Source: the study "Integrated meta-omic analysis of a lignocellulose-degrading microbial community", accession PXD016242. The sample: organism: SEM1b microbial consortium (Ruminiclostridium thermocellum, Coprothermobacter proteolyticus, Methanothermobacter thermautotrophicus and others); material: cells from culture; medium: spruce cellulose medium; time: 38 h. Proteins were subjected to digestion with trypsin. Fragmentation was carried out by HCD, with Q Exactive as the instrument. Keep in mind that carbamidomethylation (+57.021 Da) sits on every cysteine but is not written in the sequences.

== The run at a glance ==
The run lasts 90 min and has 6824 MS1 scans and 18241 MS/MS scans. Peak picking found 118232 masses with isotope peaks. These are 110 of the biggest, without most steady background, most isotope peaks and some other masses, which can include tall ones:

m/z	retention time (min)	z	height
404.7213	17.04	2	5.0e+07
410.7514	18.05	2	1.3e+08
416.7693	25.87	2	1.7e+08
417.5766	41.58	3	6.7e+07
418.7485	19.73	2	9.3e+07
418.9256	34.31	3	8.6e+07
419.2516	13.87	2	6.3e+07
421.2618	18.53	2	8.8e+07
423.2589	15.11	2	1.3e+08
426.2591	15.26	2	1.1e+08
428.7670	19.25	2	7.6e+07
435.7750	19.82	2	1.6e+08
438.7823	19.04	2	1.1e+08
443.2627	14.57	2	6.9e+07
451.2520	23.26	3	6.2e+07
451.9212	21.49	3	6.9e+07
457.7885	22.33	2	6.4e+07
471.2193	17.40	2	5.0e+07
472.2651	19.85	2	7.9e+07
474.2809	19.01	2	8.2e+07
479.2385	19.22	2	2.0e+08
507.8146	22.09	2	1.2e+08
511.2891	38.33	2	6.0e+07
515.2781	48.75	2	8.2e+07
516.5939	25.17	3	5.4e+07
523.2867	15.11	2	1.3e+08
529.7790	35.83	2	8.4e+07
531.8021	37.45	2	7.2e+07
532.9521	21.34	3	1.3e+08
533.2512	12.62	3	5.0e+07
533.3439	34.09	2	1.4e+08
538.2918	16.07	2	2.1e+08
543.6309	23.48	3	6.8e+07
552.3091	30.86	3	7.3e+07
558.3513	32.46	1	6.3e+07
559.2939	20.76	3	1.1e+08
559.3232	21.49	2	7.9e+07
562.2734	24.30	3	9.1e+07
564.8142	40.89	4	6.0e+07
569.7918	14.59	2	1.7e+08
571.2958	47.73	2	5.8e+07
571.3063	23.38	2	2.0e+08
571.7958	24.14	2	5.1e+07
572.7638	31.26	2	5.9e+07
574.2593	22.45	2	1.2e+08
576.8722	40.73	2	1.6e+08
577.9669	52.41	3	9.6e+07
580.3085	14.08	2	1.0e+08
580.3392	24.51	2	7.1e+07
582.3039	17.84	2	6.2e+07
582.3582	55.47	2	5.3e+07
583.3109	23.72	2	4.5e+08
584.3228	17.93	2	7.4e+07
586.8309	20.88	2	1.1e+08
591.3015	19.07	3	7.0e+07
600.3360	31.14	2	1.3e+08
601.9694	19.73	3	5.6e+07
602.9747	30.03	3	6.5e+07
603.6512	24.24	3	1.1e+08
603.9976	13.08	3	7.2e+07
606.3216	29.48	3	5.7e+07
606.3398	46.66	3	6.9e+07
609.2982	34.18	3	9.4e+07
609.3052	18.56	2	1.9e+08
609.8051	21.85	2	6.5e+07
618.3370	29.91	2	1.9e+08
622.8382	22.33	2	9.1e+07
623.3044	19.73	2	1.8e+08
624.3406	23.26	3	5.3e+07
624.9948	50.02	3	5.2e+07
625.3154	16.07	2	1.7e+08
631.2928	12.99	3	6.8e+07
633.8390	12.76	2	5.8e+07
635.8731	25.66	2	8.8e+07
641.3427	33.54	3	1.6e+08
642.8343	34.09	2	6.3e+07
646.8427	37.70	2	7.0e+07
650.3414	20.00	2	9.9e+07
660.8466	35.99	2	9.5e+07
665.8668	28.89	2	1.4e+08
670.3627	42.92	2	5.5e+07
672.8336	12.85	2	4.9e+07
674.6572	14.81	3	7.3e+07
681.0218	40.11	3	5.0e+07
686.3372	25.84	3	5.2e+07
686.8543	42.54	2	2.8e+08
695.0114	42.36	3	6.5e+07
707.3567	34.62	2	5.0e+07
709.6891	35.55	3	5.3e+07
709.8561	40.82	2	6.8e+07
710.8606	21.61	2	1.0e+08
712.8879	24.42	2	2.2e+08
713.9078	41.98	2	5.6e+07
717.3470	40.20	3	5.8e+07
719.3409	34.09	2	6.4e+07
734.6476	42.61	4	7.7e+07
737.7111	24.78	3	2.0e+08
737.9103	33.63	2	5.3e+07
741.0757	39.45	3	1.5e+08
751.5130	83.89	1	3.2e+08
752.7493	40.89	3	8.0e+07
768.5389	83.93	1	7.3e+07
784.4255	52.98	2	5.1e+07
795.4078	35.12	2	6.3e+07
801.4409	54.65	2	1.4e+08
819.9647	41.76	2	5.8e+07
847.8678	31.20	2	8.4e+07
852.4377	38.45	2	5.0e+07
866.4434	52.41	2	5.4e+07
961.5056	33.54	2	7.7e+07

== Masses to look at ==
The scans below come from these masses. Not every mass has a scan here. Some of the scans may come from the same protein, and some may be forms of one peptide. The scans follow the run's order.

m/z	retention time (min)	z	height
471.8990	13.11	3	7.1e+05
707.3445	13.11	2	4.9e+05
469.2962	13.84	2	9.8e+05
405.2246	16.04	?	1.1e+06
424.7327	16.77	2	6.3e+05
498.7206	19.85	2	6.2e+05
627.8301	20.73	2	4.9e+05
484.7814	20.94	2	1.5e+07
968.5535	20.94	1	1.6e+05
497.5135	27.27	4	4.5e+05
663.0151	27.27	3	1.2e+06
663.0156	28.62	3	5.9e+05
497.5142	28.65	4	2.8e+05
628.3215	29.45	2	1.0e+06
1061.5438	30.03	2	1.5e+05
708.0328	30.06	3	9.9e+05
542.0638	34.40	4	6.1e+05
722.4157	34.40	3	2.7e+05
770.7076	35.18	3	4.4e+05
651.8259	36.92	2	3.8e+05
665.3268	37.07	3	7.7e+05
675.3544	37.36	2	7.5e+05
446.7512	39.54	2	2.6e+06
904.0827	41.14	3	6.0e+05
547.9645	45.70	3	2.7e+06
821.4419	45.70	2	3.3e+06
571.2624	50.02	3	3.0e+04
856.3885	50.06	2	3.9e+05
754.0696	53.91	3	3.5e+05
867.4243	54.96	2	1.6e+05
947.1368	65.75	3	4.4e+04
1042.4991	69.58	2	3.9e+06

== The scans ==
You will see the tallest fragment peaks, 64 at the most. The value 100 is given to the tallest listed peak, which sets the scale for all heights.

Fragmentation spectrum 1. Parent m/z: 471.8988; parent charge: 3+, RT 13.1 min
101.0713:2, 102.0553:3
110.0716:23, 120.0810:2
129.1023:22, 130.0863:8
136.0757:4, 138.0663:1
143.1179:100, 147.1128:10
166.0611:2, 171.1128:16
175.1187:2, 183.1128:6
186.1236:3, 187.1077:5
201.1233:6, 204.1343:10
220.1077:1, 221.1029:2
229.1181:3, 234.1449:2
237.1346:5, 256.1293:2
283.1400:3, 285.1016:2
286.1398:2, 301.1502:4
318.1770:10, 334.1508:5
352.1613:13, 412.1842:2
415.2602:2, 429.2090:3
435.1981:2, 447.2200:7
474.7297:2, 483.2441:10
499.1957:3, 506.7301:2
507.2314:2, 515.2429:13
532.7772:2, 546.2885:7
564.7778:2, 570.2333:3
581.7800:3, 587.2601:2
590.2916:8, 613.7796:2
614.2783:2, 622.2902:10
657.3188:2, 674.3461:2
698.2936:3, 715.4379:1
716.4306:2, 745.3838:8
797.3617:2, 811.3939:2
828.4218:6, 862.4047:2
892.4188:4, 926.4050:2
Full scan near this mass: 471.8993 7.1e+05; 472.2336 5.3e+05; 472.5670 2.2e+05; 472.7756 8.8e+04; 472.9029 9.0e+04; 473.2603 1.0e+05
Putative peptide: GLDVHM(+15.99)AQVENGK [99%]
What each peak is:
a(2) 143.12
H immonium 110.07
y(1)-H2O 129.10
b(2) 171.11
int(DVH) 352.16
y(9)^2 515.24
y(3) 318.18
y(1) 147.11
y(9)-CH4SO^2 483.24
y(11)^2 622.29
y(2) 204.13
y(1)-NH3 130.09
y(11)-CH4SO^2 590.29
y(7) 745.38
y(5) 546.29
y(4) 447.22
int(LD-CO) 201.12
y(8)-CH4SO 828.42
y(2)-NH3 187.11
int(VH) 237.13
y(8) 892.42
y(3)-NH3 301.15
int(DVHM(+15.99)) 499.20
y(4)-H2O 429.21
E immonium 102.06
y(2)-H2O 186.12
int(LD) 229.12
b(3) 286.14
y(10)^2 564.78
y(11)-NH3^2 iso1 614.28
int(HM(+15.99)) 285.10
Q immonium 101.07
y(11)-NH3^2 613.78
y(9)-NH3^2 iso1 507.23
y(6) 674.35
y(9)-NH3^2 506.73
y(10)-CH4SO^2 532.78
y(6)-NH3 657.32

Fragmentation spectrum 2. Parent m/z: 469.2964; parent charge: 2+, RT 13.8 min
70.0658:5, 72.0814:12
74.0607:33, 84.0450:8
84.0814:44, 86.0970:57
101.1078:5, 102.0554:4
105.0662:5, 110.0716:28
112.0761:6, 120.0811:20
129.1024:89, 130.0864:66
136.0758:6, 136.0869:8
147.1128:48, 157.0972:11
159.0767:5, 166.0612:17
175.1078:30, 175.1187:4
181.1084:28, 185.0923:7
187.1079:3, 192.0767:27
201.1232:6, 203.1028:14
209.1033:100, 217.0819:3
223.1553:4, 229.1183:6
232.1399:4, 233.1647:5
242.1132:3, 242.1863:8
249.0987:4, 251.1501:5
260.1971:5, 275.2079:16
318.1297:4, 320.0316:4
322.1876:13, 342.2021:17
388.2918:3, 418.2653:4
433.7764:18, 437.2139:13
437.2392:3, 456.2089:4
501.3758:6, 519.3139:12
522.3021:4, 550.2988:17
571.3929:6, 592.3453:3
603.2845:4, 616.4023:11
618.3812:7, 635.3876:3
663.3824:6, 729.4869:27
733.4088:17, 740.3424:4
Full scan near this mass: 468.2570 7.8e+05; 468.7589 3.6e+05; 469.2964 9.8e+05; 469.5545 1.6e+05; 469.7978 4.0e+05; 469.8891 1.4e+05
Putative peptide: VEHALLKK [95%]
What each peak is:
y(1)-H2O 129.10
y(1)-NH3 130.09
L/I immonium 86.10
y(1) 147.11
K-NH3 immonium 84.08
H immonium 110.07
b(5) 550.30
y(2) 275.21
b(4) 437.21
int(HAL) 322.19
V immonium 72.08
E-H2O immonium 84.05
b(6) 663.38
b(2) 229.12
y(4) 501.38
a(2) 201.12
K immonium 101.11
E immonium 102.06
a(5) 522.30
a(6) 635.39
y(3) 388.29
Further peaks fit a co-eluting peptide: TTDVTGTIK (2+), giving b(2) 203.10, y(2) 260.20, b(3) 318.13, y(4) 418.27, y(5) 519.31, y(6) 618.38, y(7) 733.41

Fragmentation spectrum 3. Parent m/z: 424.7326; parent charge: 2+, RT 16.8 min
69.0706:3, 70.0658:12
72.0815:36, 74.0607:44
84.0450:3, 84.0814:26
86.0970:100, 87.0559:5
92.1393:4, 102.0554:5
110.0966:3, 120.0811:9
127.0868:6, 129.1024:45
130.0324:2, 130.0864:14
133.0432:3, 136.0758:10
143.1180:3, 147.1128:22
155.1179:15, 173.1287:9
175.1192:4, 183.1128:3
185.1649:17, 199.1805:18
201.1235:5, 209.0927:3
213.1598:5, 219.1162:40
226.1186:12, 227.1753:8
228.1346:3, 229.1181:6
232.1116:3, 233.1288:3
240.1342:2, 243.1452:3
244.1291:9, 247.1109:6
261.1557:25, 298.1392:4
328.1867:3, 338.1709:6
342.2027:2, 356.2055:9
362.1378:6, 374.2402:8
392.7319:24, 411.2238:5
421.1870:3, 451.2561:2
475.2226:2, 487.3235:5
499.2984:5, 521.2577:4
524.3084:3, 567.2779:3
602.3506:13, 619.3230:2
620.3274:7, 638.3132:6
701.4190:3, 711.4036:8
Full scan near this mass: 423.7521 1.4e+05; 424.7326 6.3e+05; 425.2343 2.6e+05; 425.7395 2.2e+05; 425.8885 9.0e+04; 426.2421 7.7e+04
Putative peptide: M(+15.99)VDLINK [99%]
What each peak is:
L/I immonium 86.10
y(1)-H2O 129.10
a(2) 219.12
V immonium 72.08
K-NH3 immonium 84.08
y(2) 261.16
prec-CH4SO^2 392.73
y(1) 147.11
int(LI-CO) 199.18
y(1)-NH3 130.09
y(5) 602.35
y(2)-NH3 244.13
y(3) 374.24
int(LI) 227.18
int(DL) 229.12
b(3) 362.14
b(2) 247.11
int(DL-CO) 201.12
y(4) 487.32
b(4)-CH4SO 411.22
N immonium 87.06
b(3)-CH4SO 298.14
b(2)-CH4SO 183.11
y(6) 701.42
int(IN) 228.13
b(5)-CH4SO 524.31
y(2)-H2O 243.15
int(VDL) 328.19
int(DLI) 342.20
b(4) 475.22

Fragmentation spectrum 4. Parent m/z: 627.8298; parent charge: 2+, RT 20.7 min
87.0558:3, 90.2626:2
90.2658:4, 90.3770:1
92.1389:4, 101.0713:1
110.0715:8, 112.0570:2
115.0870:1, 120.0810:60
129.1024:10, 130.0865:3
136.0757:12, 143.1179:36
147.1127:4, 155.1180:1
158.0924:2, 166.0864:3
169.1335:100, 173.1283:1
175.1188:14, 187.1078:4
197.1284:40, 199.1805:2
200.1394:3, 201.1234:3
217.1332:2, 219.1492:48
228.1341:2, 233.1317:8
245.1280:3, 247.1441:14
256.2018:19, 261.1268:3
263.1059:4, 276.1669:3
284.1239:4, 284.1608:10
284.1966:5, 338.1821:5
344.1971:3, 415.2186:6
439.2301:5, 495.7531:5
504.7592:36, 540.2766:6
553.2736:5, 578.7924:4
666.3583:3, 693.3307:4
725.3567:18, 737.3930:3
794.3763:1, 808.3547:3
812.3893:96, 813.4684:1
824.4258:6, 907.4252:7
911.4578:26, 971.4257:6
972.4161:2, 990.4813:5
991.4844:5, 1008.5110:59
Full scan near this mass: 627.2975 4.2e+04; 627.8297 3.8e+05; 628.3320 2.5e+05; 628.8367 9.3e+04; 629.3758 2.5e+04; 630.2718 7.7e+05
Putative peptide: VFPVSGQTYTR [99%]
What each peak is:
int(PV-CO) 169.13
y(7) 812.39
F immonium 120.08
y(9) 1008.51
a(2) 219.15
int(PV) 197.13
y(9)^2 504.76
y(8) 911.46
y(6) 725.36
b(2) 247.14
y(1) 175.12
Y immonium 136.08
int(PVS) 284.16
y(4) 540.28
y(9)-H2O^2 495.75
y(9)-NH3 991.48
y(3) 439.23
int(VS) 187.11
int(FP) 245.13
y(2) 276.17
b(3) 344.20
y(1)-NH3 158.09
int(FP-CO) 217.13
y(7)-H2O 794.38
Q immonium 101.07

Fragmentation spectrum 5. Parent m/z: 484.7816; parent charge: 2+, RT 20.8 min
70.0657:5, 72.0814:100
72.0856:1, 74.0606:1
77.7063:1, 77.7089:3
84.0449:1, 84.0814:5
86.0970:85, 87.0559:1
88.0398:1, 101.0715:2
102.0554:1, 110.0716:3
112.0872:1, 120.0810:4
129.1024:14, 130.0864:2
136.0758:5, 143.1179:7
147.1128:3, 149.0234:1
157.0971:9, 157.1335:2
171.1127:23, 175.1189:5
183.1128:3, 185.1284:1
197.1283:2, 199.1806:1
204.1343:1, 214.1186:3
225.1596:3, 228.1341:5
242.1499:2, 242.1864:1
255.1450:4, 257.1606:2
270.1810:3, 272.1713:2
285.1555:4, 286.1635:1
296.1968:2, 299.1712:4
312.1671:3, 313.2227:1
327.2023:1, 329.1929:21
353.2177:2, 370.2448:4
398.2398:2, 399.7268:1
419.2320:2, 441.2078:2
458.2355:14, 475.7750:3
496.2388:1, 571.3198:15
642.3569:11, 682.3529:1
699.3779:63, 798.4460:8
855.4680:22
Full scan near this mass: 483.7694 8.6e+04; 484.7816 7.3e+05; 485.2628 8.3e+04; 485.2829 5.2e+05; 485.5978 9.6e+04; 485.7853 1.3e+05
Putative peptide: LGVGAIEGPR [99%]
What each peak is:
V immonium 72.08
L/I immonium 86.10
y(7) 699.38
b(2) 171.11
y(9) 855.47
y(3) 329.19
y(5) 571.32
y(4) 458.24
int(GV-CO) 129.10
y(6) 642.36
int(GV) 157.10
y(8) 798.45
a(2) 143.12
P immonium 70.07
y(1) 175.12
int(VGA) 228.13
y(2)-NH3 255.15
a(5) 370.24
int(GVGA) 285.16
y(3)-NH3 312.17
int(GVG) 214.12
b(3) 270.18
prec-H2O^2 475.78
y(9)-H2O^2 419.23
int(AI-CO) 157.13
y(2) 272.17
b(5) 398.24
int(GAI) 242.15
y(4)-NH3 441.21
b(4) 327.20
y(8)^2 399.73
R-NH3 immonium 112.09
E-H2O immonium 84.04
E immonium 102.06
int(AI) 185.13
y(7)-NH3 682.35
a(3) 242.19
y(5)^2 286.16

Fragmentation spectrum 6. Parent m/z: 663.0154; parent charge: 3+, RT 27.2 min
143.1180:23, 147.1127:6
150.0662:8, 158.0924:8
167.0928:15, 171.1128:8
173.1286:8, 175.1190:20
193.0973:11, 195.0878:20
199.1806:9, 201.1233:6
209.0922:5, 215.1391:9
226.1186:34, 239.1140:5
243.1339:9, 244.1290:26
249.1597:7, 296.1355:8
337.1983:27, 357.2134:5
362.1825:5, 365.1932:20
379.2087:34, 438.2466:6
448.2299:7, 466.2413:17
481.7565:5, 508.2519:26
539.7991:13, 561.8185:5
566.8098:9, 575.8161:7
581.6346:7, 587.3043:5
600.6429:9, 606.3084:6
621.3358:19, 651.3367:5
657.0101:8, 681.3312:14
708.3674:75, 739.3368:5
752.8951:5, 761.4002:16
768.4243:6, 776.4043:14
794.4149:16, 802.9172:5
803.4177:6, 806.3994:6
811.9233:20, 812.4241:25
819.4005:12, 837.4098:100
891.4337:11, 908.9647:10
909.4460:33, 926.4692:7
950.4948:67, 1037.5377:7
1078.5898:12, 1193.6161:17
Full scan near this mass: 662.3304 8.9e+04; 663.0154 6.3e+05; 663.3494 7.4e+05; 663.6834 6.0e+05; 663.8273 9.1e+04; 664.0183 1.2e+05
Putative peptide: GLGHTGGTIDKLESIEGFR [99%]
What each peak is:
y(7) 837.41
y(6) 708.37
y(8) 950.49
y(3) 379.21
b(10) 909.45
a(4) 337.20
int(DK) 244.13
y(4) 508.25
y(15)^2 iso1 812.42
a(2) 143.12
b(4) 365.19
y(15)^2 811.92
y(1) 175.12
int(GH) 195.09
y(5) 621.34
b(5) 466.24
y(10) 1193.62
y(14)^2 761.40
b(9) 794.41
int(GH-CO) 167.09
b(8) 681.33
b(9)-H2O 776.40
y(9)^2 539.80
y(9) 1078.59
y(7)-H2O 819.40
b(10)-H2O 891.43
y(17)^2 908.96
int(TI) 215.14
b(12)-H2O^2 566.81
int(LE) 243.13
int(SI-CO) 173.13
prec-H2O^3 657.01
b(2) 171.11
int(GHT) 296.14
y(1)-NH3 158.09
b(11) 1037.54
b(12)^2 575.82
b(5)-H2O 448.23
y(17)^3 606.31
a(5) 438.25
int(SI) 201.12
y(15)-NH3^2 803.42
int(HT) 239.11
y(16)^3 587.30
y(3)-NH3 362.18
y(15)-H2O^2 802.92
int(IDK) 357.21

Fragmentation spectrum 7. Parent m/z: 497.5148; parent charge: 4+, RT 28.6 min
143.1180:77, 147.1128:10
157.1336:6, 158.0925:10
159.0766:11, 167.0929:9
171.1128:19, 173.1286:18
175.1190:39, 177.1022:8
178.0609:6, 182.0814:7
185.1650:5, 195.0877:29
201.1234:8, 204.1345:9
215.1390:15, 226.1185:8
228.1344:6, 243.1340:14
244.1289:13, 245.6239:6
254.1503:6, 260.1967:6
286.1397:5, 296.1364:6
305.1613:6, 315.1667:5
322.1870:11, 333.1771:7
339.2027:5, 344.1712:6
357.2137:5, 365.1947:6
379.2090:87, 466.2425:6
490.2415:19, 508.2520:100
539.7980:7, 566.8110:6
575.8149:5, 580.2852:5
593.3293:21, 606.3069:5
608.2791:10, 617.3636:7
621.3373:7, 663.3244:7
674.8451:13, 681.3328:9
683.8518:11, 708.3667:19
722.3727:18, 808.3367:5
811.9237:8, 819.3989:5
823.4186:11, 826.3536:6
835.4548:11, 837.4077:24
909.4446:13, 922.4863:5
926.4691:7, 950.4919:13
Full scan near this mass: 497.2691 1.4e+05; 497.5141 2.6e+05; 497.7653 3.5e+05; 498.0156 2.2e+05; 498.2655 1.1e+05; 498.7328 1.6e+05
The same neutral mass as scan 6, in a different charge state. Shared peaks include that scan's y(4), y(5), y(6), y(7), y(8), y(9)^2, y(15)^2 and y(17)^3.
Putative peptide: GLGHTGGTIDKLESIEGFR [99%]
What each peak is:
y(4) 508.25
y(3) 379.21
a(2) 143.12
y(1) 175.12
int(GH) 195.09
y(7) 837.41
y(4)-H2O 490.24
y(6) 708.37
b(2) 171.11
int(SI-CO) 173.13
int(TI) 215.14
int(LE) 243.13
b(14)-H2O^2 674.85
y(8) 950.49
b(10) 909.44
int(DK) 244.13
y(2) 322.19
int(TG) 159.08
b(14)^2 683.85
y(1)-NH3 158.09
b(8) 681.33
int(GH-CO) 167.09
y(15)^2 811.92
int(SI) 201.12
b(8)-H2O 663.32
y(5) 621.34
y(9)^2 539.80
int(GHT) 296.14
b(3) 228.13
y(4)-H2O^2 245.62
b(12)-H2O^2 566.81
y(2)-NH3 305.16
b(5) 466.24
b(4) 365.19
y(7)-H2O 819.40
y(17)^3 606.31
b(7) 580.29
b(12)^2 575.81
int(IDK) 357.21

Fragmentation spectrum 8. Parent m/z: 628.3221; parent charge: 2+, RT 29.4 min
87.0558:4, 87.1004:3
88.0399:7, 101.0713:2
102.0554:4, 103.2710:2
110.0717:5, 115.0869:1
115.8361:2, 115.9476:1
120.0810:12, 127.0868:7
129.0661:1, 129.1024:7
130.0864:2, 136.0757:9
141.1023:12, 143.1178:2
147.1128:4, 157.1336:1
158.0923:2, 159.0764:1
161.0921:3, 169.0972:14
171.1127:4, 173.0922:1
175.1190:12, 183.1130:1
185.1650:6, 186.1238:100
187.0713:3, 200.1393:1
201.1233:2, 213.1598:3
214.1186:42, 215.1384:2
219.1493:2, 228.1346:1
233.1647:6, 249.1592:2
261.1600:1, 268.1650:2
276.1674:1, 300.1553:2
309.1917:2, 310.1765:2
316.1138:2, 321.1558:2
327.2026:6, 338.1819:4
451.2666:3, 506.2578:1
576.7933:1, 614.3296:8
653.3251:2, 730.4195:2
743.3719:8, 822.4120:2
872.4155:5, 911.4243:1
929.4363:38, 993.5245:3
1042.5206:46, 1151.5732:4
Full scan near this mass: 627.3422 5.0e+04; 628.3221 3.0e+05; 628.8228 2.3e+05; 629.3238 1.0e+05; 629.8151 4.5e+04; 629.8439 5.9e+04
Putative peptide: NVLGEEYLYR [99%]
What each peak is:
a(2) 186.12
y(8) 1042.52
b(2) 214.12
y(7) 929.44
y(1) 175.12
Y immonium 136.08
y(5) 743.37
y(4) 614.33
b(3) 327.20
int(VL-CO) 185.17
y(6) 872.42
a(1) 87.06
y(2) 338.18
E immonium 102.06
int(LG) 171.11
int(VL) 213.16
int(GE) 187.07
y(3) 451.27
int(LGE) 300.16
y(2)-NH3 321.16
y(1)-NH3 158.09
int(LG-CO) 143.12
int(GEE) 316.11
b(3)-NH3 310.18
b(3)-H2O 309.19
y(7)-H2O 911.42
int(GE-CO) 159.08

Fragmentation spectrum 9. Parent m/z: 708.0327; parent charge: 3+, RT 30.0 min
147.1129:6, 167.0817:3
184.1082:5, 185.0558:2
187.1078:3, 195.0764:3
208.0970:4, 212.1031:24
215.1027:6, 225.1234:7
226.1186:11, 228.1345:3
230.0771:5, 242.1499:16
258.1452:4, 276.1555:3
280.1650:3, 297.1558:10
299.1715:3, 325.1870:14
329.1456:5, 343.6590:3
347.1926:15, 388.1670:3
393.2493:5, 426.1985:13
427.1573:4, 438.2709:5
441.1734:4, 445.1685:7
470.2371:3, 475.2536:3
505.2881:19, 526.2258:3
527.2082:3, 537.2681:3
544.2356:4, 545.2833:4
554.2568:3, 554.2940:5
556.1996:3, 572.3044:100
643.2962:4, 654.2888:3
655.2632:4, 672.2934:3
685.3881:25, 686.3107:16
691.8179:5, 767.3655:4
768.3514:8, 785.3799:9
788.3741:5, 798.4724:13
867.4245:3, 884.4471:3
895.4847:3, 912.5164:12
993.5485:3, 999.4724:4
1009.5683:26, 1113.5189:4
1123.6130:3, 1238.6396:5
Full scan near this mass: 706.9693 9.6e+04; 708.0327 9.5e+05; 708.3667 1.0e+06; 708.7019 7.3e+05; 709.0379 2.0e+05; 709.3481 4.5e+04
Putative peptide: IQGGNTDVVDNPNLLPQAEK [99%]
What each peak is:
y(5) 572.30
y(9) 1009.57
y(6) 685.39
int(NP) 212.10
y(9)^2 505.29
b(2) 242.15
b(7) 686.31
y(3) 347.19
int(PNL) 325.19
y(7) 798.47
int(VDNP) 426.20
y(8) 912.52
int(PQ) 226.12
int(PQA) 297.16
b(8) 785.38
b(8)-NH3 768.35
b(2)-NH3 225.12
y(1) 147.11
int(DV) 215.10
int(VDN) 329.15
y(5)-H2O 554.29
y(11) 1238.64
int(DN) 230.08
int(NP-CO) 184.11
int(PNLL) 438.27
b(10) 999.47
int(DNPN) 441.17
b(11) 1113.52
y(2)-H2O 258.15
b(8)-H2O 767.37
y(2) 276.16
b(3) 299.17
y(10) 1123.61
b(5) 470.24
int(NL) 228.13
y(8)-NH3 895.48
b(9)-NH3 867.42
b(9) 884.45
y(4) 475.25
b(6)-NH3 554.26
int(DV-CO) 187.11

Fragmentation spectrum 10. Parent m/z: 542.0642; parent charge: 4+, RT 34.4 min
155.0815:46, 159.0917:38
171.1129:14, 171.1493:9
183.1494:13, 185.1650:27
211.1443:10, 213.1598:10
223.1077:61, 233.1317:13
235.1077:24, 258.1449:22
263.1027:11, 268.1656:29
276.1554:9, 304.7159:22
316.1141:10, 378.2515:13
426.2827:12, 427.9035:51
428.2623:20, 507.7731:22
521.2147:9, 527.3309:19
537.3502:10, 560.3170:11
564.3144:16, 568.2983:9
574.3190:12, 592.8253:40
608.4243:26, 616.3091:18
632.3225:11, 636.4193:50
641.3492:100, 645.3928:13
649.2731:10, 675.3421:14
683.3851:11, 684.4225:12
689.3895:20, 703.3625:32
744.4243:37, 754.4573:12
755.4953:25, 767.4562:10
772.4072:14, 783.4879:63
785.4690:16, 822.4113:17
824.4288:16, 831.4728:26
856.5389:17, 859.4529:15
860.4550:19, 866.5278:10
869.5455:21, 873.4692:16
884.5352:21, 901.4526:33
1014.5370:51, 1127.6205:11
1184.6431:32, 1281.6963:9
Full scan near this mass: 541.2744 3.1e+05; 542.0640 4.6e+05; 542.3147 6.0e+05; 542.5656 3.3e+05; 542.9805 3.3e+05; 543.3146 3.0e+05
Putative peptide: VGIRPIFTPGIIERPGWEK [99%]
What each peak is:
y(11)^2 641.35
b(7) 783.49
y(3)-NH3^2 223.11
y(11)^3 427.90
y(8) 1014.54
b(6) 636.42
int(PG) 155.08
y(10)^2 592.83
W immonium 159.09
y(7) 901.45
y(10) 1184.64
int(PGI) 268.17
a(6) 608.42
a(7) 755.50
y(6)^3 258.14
y(8)^2 507.77
b(8) 884.54
y(18)^3 689.39
y(5) 616.31
a(8) 856.54
y(9)^2 564.31
y(6) 772.41
int(GI) 171.11
int(PI-CO) 183.15
b(4) 426.28
y(9) 1127.62
int(PI) 211.14
b(8)-H2O 866.53
y(11) 1281.70
y(2) 276.16
Further peaks fit a co-eluting peptide: RTVAVNLEGIENALK (3+), giving b(4) 428.26, b(5) 527.33, y(5) 574.32, y(7) 744.42, b(7) 754.46, y(8) 873.47

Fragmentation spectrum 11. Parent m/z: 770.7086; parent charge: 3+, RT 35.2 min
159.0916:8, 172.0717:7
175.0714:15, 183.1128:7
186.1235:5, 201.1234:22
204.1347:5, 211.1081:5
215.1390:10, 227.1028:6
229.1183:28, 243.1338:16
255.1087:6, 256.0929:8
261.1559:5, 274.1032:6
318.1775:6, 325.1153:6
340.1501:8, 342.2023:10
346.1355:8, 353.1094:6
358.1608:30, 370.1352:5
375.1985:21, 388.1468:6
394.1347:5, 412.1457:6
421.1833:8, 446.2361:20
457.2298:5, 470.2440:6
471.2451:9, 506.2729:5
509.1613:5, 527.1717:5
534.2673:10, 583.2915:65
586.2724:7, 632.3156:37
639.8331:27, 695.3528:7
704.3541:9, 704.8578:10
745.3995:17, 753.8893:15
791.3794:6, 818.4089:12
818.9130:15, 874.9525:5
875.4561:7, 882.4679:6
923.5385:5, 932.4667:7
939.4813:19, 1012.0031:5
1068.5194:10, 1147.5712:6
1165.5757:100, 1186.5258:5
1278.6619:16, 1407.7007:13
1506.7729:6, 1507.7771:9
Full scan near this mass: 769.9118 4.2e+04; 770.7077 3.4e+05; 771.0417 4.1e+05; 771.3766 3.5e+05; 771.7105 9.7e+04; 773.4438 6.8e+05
Putative peptide: no reliable match

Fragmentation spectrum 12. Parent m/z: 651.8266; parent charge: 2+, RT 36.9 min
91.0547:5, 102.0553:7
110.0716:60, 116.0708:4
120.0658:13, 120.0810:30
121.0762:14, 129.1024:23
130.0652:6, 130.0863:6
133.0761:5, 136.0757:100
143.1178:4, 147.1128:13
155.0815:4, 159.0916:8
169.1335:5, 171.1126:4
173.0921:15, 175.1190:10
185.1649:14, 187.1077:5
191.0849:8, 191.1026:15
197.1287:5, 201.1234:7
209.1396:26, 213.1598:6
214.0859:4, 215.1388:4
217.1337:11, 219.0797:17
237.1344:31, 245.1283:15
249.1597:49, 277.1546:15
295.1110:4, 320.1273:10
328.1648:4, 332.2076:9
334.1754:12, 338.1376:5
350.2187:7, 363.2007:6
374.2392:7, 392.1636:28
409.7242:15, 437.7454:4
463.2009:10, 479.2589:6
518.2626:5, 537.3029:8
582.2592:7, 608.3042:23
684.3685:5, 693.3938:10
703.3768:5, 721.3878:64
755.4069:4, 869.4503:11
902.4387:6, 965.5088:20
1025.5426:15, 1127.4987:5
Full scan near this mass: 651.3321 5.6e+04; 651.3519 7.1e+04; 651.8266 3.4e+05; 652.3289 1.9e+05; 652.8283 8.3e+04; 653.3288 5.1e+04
Putative peptide: HVLEELPFM(+15.99)AT [99%]
What each peak is:
b(6) 721.39
H immonium 110.07
b(2) 237.13
F immonium 120.08
int(PFM(+15.99)) 392.16
a(2) 209.14
b(5) 608.30
b(8) 965.51
int(M(+15.99)A) 219.08
b(7)^2 409.72
y(2) 191.10
y(2)-H2O 173.09
int(PF) 245.13
int(VL-CO) 185.16
y(1) 120.07
int(PF-CO) 217.13
y(3)-H2O 320.13
a(6) 693.39
int(PFM(+15.99)A) 463.20
b(3)-H2O 332.21
int(M(+15.99)A-CO) 191.08
b(3) 350.22
y(5) 582.26
y(1)-H2O 102.06
b(4) 479.26
int(VL) 213.16
y(3) 338.14
y(5)-CH4SO 518.26
b(6)-H2O 703.38
int(FM(+15.99)) 295.11

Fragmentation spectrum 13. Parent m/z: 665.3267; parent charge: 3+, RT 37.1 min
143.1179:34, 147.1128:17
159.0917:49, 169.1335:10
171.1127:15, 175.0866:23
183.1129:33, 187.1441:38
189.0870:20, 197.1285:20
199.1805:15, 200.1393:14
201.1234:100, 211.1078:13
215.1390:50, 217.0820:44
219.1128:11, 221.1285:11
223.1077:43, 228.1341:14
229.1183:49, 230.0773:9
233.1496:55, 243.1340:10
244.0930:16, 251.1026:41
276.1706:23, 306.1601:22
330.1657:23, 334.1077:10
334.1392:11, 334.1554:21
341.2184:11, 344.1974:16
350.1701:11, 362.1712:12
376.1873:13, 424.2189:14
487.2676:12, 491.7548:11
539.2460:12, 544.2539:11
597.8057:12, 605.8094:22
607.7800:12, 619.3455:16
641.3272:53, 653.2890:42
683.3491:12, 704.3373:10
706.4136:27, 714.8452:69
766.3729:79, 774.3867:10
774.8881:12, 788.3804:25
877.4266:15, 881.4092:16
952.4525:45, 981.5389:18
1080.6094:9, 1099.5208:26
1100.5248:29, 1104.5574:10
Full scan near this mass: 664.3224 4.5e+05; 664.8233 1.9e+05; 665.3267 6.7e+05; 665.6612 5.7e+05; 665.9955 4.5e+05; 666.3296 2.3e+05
Putative peptide: ITFKEPEHIDAM(+15.99)FADTL [99%]
What each peak is:
b(12)^2 714.85
y(2) 233.15
b(11)^2 641.33
b(2) 215.14
a(2) 187.14
b(13)^2 788.38
y(3)-H2O 330.17
b(10)^2 605.81
b(2)-H2O 197.13
b(5) 619.35
b(15)^2 881.41
b(3)-H2O 344.20
int(FAD) 334.14
b(8)^2 491.75
int(DAM(+15.99)) 334.11

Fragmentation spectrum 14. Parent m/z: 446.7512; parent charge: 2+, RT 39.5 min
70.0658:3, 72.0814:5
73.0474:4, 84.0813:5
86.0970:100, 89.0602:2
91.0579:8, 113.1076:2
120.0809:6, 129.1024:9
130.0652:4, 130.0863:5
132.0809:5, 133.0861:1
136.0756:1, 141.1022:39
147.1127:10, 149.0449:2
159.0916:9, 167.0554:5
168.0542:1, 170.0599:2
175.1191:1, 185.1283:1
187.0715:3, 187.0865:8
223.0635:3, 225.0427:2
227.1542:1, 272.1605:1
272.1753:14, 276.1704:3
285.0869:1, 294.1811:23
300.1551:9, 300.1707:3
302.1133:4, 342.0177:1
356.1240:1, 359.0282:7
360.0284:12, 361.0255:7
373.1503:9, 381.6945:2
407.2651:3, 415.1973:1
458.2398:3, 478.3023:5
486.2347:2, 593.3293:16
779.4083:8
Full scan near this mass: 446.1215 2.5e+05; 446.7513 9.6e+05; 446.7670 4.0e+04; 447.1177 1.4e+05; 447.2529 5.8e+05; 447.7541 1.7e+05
Putative peptide: LWDAIFK [99%]
What each peak is:
L/I immonium 86.10
y(2) 294.18
y(5) 593.33
a(2) 272.18
y(1) 147.11
int(DAI) 300.16
W immonium 159.09
y(1)-H2O 129.10
int(WDA) 373.15
y(6) 779.41
F immonium 120.08
K-NH3 immonium 84.08
y(4) 478.30
y(1)-NH3 130.09
int(WD) 302.11
y(3) 407.27
int(DA) 187.07
b(2) 300.17
y(2)-H2O 276.17
a(4) 458.24
b(4) 486.23
y(6)-NH3^2 381.69
b(3) 415.20
int(AI) 185.13

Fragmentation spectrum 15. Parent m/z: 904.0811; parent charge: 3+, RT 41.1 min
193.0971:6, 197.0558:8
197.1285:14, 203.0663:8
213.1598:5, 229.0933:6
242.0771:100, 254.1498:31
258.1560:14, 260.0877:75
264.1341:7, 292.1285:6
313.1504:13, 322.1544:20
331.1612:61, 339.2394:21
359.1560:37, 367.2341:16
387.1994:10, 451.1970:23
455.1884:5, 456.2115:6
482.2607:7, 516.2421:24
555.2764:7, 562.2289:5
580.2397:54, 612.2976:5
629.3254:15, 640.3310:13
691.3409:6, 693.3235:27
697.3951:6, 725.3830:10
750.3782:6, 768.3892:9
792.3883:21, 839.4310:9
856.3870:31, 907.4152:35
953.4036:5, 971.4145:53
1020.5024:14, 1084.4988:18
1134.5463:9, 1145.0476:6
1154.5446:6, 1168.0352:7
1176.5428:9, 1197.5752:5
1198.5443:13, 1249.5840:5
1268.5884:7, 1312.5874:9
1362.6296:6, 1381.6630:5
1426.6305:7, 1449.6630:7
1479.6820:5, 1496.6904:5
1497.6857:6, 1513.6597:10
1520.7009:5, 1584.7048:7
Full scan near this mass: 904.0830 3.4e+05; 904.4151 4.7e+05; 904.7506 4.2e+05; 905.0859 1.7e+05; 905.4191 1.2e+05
Putative peptide: DSGVPVGIGTDGAASNNNLDYIEEM(+15.99)R [99%]
What each peak is:
b(3)-H2O 242.08
b(3) 260.09
a(4) 331.16
y(4) 580.24
y(7) 971.41
b(4) 359.16
y(7)-CH4SO 907.42
int(GVP) 254.15
y(6) 856.39
y(5) 693.32
y(4)-CH4SO 516.24
y(3) 451.20
y(6)-CH4SO 792.39
y(2) 322.15
y(8) 1084.50
int(PVGI) 367.23
y(5)-CH4SO 629.33
y(8)-CH4SO 1020.50
y(2)-CH4SO 258.16
int(VP) 197.13
y(9) 1198.54
y(3)-CH4SO 387.20
y(12) 1513.66
b(8) 725.38
y(22)^2 1176.54
y(10) 1312.59
y(9)-CH4SO 1134.55
b(2) 203.07
y(13) 1584.70
y(12)-CH4SO 1449.66
y(22)-NH3^2 1168.04
y(11) 1426.63
b(6) 555.28
y(11)-CH4SO 1362.63
b(5) 456.21
int(NN) 229.09
y(7)-H2O 953.40
y(13)-CH4SO 1520.70
y(4)-H2O 562.23
b(7) 612.30
b(14) 1197.58

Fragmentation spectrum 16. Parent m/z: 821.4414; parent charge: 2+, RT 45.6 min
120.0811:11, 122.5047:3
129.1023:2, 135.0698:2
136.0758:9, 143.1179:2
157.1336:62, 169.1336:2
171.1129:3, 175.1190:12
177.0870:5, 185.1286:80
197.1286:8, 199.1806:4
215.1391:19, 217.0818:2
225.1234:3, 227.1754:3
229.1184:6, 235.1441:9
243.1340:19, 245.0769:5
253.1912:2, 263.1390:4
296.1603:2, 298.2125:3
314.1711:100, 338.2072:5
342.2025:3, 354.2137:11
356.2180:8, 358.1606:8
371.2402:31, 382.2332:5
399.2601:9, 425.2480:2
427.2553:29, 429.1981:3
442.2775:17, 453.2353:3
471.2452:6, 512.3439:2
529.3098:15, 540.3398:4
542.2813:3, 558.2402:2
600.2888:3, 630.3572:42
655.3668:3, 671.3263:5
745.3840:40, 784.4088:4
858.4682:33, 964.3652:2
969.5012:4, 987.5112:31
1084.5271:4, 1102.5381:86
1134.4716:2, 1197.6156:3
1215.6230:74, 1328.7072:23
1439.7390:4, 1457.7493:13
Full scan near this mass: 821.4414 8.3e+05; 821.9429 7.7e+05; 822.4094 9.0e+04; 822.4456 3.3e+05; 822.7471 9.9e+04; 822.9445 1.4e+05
Putative peptide: AIEILDELDTSAPVR [99%]
What each peak is:
b(3) 314.17
y(10) 1102.54
b(2) 185.13
y(11) 1215.62
a(2) 157.13
y(6) 630.36
y(7) 745.38
y(8) 858.47
y(3) 371.24
y(9) 987.51
b(4) 427.26
y(12) 1328.71
int(IE) 243.13
int(IE-CO) 215.14
y(4) 442.28
y(5) 529.31
y(13) 1457.75
y(1) 175.12
y(3)-NH3 354.21
a(4) 399.26
int(PV) 197.13
int(IEI) 356.22
int(LDE) 358.16
int(LD) 229.12
int(EILD) 471.25
int(DE) 245.08
int(IEI-H2O) 338.21
b(7) 784.41
y(10)-H2O 1084.53
y(9)-H2O 969.50
int(IL-CO) 199.18
b(5) 540.34
y(13)-H2O 1439.74
y(11)-H2O 1197.62
int(IL) 227.18
b(6) 655.37
int(IE-H2O) 225.12
int(ILD) 342.20
a(5) 512.34
b(3)-H2O 296.16
int(DT) 217.08
y(4)-NH3 425.25
int(PV-CO) 169.13

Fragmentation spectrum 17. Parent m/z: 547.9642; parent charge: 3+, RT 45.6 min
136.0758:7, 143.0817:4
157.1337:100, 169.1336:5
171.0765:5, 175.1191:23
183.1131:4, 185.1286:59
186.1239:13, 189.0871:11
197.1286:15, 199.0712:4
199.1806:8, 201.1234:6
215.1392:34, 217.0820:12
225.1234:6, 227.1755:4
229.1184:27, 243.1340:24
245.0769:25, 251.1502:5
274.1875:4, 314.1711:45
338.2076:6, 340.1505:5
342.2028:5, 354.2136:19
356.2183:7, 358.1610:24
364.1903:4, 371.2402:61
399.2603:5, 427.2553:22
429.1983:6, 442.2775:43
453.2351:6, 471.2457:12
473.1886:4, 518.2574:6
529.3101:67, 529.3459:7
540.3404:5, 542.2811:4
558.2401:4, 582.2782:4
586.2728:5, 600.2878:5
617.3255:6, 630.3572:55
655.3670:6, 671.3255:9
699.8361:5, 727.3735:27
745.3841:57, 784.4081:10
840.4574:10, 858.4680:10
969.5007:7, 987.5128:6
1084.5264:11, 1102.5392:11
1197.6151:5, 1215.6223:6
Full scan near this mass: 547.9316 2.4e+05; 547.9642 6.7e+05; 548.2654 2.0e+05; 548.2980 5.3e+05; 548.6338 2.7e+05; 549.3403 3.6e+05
The same neutral mass as scan 16, at another charge and at about the same time. Shared peaks include scan 16's y(4), y(5), y(6), y(7), y(8), y(9), y(10) and y(11).
Putative peptide: AIEILDELDTSAPVR [99%]
What each peak is:
a(2) 157.13
y(5) 529.31
y(3) 371.24
b(2) 185.13
y(7) 745.38
y(6) 630.36
b(3) 314.17
y(4) 442.28
int(IE-CO) 215.14
int(LD) 229.12
y(7)-H2O 727.37
int(DE) 245.08
int(IE) 243.13
int(LDE) 358.16
y(1) 175.12
b(4) 427.26
y(3)-NH3 354.21
int(PV) 197.13
y(3)^2 186.12
int(DT) 217.08
int(EILD) 471.25
y(10) 1102.54
y(10)-H2O 1084.53
int(TS) 189.09
y(8)-H2O 840.46
y(8) 858.47
b(7) 784.41
int(IL-CO) 199.18
y(9)-H2O 969.50
int(IEI) 356.22
y(11) 1215.62
int(IE-H2O) 225.12
int(LD-CO) 201.12
b(6) 655.37
y(9) 987.51
int(IEI-H2O) 338.21
int(LDE-H2O) 340.15
int(TS-H2O) 171.08
a(4) 399.26
int(PV-CO) 169.13
y(11)-H2O 1197.62
b(5) 540.34
int(ILD) 342.20
int(DELD) 473.19
y(7)-H2O^2 364.19
int(DT-H2O) 199.07
y(2) 274.19
prec-NH3^3 542.28
int(IL) 227.18

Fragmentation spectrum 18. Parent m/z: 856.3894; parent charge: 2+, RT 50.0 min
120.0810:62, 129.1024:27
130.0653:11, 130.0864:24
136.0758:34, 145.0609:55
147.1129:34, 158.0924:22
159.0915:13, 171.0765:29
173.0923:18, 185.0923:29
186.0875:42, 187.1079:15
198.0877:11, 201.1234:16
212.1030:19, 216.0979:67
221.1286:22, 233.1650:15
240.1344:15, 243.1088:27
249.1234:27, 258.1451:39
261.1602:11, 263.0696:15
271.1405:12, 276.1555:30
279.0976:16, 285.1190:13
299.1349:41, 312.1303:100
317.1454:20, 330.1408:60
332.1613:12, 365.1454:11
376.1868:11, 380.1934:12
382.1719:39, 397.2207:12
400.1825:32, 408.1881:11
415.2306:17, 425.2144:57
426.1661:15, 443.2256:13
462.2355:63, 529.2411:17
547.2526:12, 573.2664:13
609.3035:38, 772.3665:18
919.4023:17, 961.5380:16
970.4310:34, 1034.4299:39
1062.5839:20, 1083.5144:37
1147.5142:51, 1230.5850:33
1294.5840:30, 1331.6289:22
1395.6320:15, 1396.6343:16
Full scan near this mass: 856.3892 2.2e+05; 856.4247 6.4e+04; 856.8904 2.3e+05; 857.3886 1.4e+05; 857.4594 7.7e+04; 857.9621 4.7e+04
Putative peptide: SGATTFLDM(+15.99)YFWEK [99%]
What each peak is:
b(3) 216.10
y(3) 462.24
F immonium 120.08
b(2) 145.06
y(8) 1147.51
b(4)-H2O 299.13
y(2)-H2O 258.15
y(7) 1034.43
y(4) 609.30
y(8)-CH4SO 1083.51
Y immonium 136.08
y(1) 147.11
y(7)-CH4SO 970.43
y(9)-CH4SO 1230.59
b(5)-H2O 400.18
y(9) 1294.58
y(2) 276.16
int(TF) 249.12
y(1)-H2O 129.10
y(1)-NH3 130.09
y(10)-CH4SO 1331.63
int(TF-CO) 221.13
b(4) 317.15
int(AT) 173.09
y(5) 772.37
y(6) 919.40
y(10) iso1 1396.63
int(DM(+15.99)) 263.07
int(FL-CO) 233.17
y(10) 1395.63
W immonium 159.09
b(6)-H2O 547.25
b(3)-H2O 198.09
int(FL) 261.16
int(FLD) 376.19

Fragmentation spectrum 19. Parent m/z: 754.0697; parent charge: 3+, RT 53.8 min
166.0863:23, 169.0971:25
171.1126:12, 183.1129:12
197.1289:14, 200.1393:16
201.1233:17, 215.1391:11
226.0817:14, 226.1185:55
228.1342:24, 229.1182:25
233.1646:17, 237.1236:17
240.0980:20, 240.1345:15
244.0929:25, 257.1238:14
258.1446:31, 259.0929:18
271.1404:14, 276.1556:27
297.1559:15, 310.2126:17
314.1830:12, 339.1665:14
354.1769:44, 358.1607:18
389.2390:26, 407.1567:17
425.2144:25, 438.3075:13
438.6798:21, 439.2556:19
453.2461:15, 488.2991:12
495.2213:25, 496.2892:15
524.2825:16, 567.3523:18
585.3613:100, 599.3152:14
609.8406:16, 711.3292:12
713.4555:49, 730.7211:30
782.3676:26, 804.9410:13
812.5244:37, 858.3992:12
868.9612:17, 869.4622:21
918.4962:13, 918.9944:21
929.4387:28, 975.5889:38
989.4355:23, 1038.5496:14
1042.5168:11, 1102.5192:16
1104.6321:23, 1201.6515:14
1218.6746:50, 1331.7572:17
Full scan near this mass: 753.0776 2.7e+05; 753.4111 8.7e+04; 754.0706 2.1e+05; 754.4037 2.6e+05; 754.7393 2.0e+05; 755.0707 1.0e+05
Putative peptide: APQQVEEFINEYVKPVLEK [99%]
What each peak is:
y(5) 585.36
int(PQ) 226.12
y(10) 1218.67
y(6) 713.46
int(PQQ) 354.18
y(8) 975.59
y(7) 812.52
y(2)-H2O 258.14
b(8) 929.44
y(2) 276.16
b(7) 782.37
y(3) 389.24
b(4) 425.21
b(2) 169.10
int(NE) 244.09
int(VE) 229.12
int(QV) 228.13
y(9) 1104.63
y(14)^2 iso1 869.46
y(15)^2 iso1 918.99
int(PVLE) 439.26
int(EE) 259.09
int(VEE) 358.16
y(5)-H2O 567.35
int(NEY) 407.16
int(PVL) 310.21
int(VE-CO) 201.12
y(11) 1331.76
y(14)^2 868.96
b(5) 524.28
int(QV-CO) 200.14
y(10)^2 609.84
int(PQQV) 453.25
a(5) 496.29
b(3) 297.16
int(NE-H2O) 226.08
int(QQ) 257.12
int(PV) 197.13
y(10)-NH3 1201.65
int(KPVL) 438.31
y(15)^2 918.50
int(PQQVEE) 711.33
b(9) 1042.52

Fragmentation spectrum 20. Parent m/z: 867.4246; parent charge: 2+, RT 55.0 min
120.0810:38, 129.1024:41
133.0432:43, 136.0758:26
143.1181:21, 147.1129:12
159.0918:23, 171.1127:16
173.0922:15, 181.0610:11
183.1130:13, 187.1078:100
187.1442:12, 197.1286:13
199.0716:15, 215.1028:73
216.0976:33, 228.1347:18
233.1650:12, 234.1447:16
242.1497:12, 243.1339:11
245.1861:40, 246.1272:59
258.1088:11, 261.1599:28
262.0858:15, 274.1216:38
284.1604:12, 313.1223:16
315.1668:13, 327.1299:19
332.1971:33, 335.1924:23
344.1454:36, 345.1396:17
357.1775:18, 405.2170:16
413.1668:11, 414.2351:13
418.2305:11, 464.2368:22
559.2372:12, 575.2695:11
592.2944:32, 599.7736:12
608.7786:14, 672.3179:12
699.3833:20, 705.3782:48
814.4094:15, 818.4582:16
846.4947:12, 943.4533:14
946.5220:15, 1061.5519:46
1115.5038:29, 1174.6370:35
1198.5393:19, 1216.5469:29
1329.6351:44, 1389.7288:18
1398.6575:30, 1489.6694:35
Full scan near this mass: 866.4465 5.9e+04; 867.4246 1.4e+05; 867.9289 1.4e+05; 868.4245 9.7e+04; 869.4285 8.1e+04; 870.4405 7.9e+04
Putative peptide: KIGDWVDEGDTLCIL [99%]
What each peak is:
b(12) 1329.64
C(cam) immonium 133.04
y(2) 245.19
int(VDE) 344.15
b(13) 1489.67
b(11) 1216.55
b(10) 1115.50
W immonium 159.09
b(6) 699.38
b(11)-H2O 1198.54
y(3) 405.22
b(7) 814.41
b(11)^2 608.78
b(8) 943.45
b(4) 414.24
b(11)-H2O^2 599.77

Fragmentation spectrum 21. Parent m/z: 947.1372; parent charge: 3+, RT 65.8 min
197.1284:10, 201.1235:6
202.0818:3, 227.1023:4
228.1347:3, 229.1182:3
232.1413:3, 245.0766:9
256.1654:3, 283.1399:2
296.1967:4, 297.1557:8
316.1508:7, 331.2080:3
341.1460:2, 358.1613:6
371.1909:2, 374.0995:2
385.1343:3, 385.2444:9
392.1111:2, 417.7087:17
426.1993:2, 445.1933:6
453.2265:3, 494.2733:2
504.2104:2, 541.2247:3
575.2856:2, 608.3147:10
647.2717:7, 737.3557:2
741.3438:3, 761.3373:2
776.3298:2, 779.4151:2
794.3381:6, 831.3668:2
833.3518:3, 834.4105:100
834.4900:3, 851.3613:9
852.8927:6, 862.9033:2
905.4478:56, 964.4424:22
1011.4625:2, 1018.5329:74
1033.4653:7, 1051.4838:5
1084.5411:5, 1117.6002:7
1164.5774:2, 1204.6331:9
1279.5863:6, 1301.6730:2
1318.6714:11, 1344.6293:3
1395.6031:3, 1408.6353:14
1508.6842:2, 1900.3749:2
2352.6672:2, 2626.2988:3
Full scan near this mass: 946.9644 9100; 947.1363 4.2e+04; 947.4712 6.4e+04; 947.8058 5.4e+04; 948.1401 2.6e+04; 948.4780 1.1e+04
Putative peptide: IAADEM(+15.99)FGLSIDELNSVLAPENYVGR [99%]
What each peak is:
y(7) 834.41
y(9) 1018.53
y(8) 905.45
b(9) 964.44
y(7)^2 417.71
b(13) 1408.64
y(12) 1318.67
y(5) 608.31
y(11) 1204.63
int(DE) 245.08
b(8) 851.36
y(10) 1117.60
b(10)-H2O 1033.47
int(SID) 316.15
b(6) 647.27
int(SIDE) 445.19
int(LS) 201.12
b(7) 794.34
int(IDE) 358.16
b(12) 1279.59
b(10) 1051.48
int(PE) 227.10
int(LN) 228.13
int(NS) 202.08
y(2) 232.14
y(8)^2 453.23
b(13)-CH4SO 1344.63
b(3) 256.17
y(3) 331.21
b(8)-H2O 833.35
int(ID) 229.12
int(PENY) 504.21
b(4) 371.19
int(DEM(+15.99)) 392.11
y(6) 737.36
int(PEN) 341.15
b(7)-H2O 776.33
int(DEM(+15.99)-H2O) 374.10
y(4) 494.27

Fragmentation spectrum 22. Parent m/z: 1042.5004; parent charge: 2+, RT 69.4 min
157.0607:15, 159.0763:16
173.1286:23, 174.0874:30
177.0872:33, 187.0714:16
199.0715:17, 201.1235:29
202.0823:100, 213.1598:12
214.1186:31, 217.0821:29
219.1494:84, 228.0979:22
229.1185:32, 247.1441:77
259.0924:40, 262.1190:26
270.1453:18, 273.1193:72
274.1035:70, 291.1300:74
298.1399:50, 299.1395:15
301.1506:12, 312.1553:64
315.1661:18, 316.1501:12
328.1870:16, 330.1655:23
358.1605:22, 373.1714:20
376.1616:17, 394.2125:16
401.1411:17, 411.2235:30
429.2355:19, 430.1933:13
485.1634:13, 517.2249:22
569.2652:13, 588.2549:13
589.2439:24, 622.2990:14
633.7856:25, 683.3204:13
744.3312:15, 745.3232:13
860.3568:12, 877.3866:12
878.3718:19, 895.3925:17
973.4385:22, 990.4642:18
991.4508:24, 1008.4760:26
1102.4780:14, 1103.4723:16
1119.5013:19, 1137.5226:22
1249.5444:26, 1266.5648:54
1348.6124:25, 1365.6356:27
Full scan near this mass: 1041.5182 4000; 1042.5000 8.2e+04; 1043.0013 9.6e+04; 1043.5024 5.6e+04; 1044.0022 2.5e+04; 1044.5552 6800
Putative peptide: unknown

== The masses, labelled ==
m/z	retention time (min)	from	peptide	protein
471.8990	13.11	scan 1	GLDVHM(+15.99)AQVENGK	frhA
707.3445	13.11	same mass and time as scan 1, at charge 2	GLDVHM(+15.99)AQVENGK	frhA
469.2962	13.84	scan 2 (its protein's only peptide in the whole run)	VEHALLKK	yhfW (rests on one peptide)
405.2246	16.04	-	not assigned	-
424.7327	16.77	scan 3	M(+15.99)VDLINK	Pyrimidine-nucleoside phosphorylase (A3DD84)
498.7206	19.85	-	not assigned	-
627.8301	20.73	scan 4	VFPVSGQTYTR	Adenylosuccinate lyase (A3DDE7)
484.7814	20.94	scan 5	LGVGAIEGPR	frhA
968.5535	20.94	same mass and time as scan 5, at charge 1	LGVGAIEGPR	frhA
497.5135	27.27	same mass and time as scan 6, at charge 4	GLGHTGGTIDKLESIEGFR	Pyrimidine-nucleoside phosphorylase (A3DD84)
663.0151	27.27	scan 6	GLGHTGGTIDKLESIEGFR	Pyrimidine-nucleoside phosphorylase (A3DD84)
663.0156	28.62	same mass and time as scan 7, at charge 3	GLGHTGGTIDKLESIEGFR	Pyrimidine-nucleoside phosphorylase (A3DD84)
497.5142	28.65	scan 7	GLGHTGGTIDKLESIEGFR	Pyrimidine-nucleoside phosphorylase (A3DD84)
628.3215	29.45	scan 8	NVLGEEYLYR	Amidohydrolase family, putative (B5Y8G3)
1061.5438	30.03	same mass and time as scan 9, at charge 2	IQGGNTDVVDNPNLLPQAEK	Pyrimidine-nucleoside phosphorylase (A3DD84)
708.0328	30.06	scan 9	IQGGNTDVVDNPNLLPQAEK	Pyrimidine-nucleoside phosphorylase (A3DD84)
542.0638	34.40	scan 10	VGIRPIFTPGIIERPGWEK	Amidohydrolase family, putative (B5Y8G3)
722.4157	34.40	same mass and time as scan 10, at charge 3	VGIRPIFTPGIIERPGWEK	Amidohydrolase family, putative (B5Y8G3)
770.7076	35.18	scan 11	not assigned	-
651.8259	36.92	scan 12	HVLEELPFM(+15.99)AT	Adenylosuccinate lyase (A3DDE7)
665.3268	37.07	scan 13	ITFKEPEHIDAM(+15.99)FADTL	Amidohydrolase family, putative (B5Y8G3)
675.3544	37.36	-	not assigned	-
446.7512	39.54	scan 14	LWDAIFK	Aminopeptidase (A0A1H2XC62)
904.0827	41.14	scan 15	DSGVPVGIGTDGAASNNNLDYIEEM(+15.99)R	Amidohydrolase family, putative (B5Y8G3)
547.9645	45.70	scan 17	AIEILDELDTSAPVR	frhA
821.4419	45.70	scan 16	AIEILDELDTSAPVR	frhA
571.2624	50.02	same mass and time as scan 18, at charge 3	SGATTFLDM(+15.99)YFWEK	Amidohydrolase family, putative (B5Y8G3)
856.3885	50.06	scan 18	SGATTFLDM(+15.99)YFWEK	Amidohydrolase family, putative (B5Y8G3)
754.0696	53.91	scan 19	APQQVEEFINEYVKPVLEK	Adenylosuccinate lyase (A3DDE7)
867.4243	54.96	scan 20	KIGDWVDEGDTLCIL	Pyrimidine-nucleoside phosphorylase (A3DD84)
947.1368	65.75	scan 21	IAADEM(+15.99)FGLSIDELNSVLAPENYVGR	Adenylosuccinate lyase (A3DDE7)
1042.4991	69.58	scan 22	not assigned	-

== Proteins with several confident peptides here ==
- Scans 1, 5, 16 and 17: 3 peptides of Coenzyme F420 hydrogenase subunit alpha (frhA, P19496, Methanothermobacter thermautotrophicus). These scans cover residues 294-308 and 319-341 of its 405 residues.
- Scans 3, 6, 7, 9 and 20: 4 peptides of Pyrimidine-nucleoside phosphorylase (Cthe_0678, A3DD84, Acetivibrio thermocellus). These scans cover residues 3-9, 113-131, 315-334 and 383-397 of its 433 residues.
- Scans 4, 12, 19 and 21: 4 peptides of Adenylosuccinate lyase (Cthe_0741, A3DDE7, Acetivibrio thermocellus). These scans cover residues 227-237, 364-374 and 419-463 of its 475 residues.
- Scans 8, 10, 13, 15 and 18: 5 peptides of Amidohydrolase family, putative (COPRO5265_0712, B5Y8G3, Coprothermobacter proteolyticus). These scans cover residues 30-46, 106-119, 128-146, 206-215 and 271-296 of its 418 residues.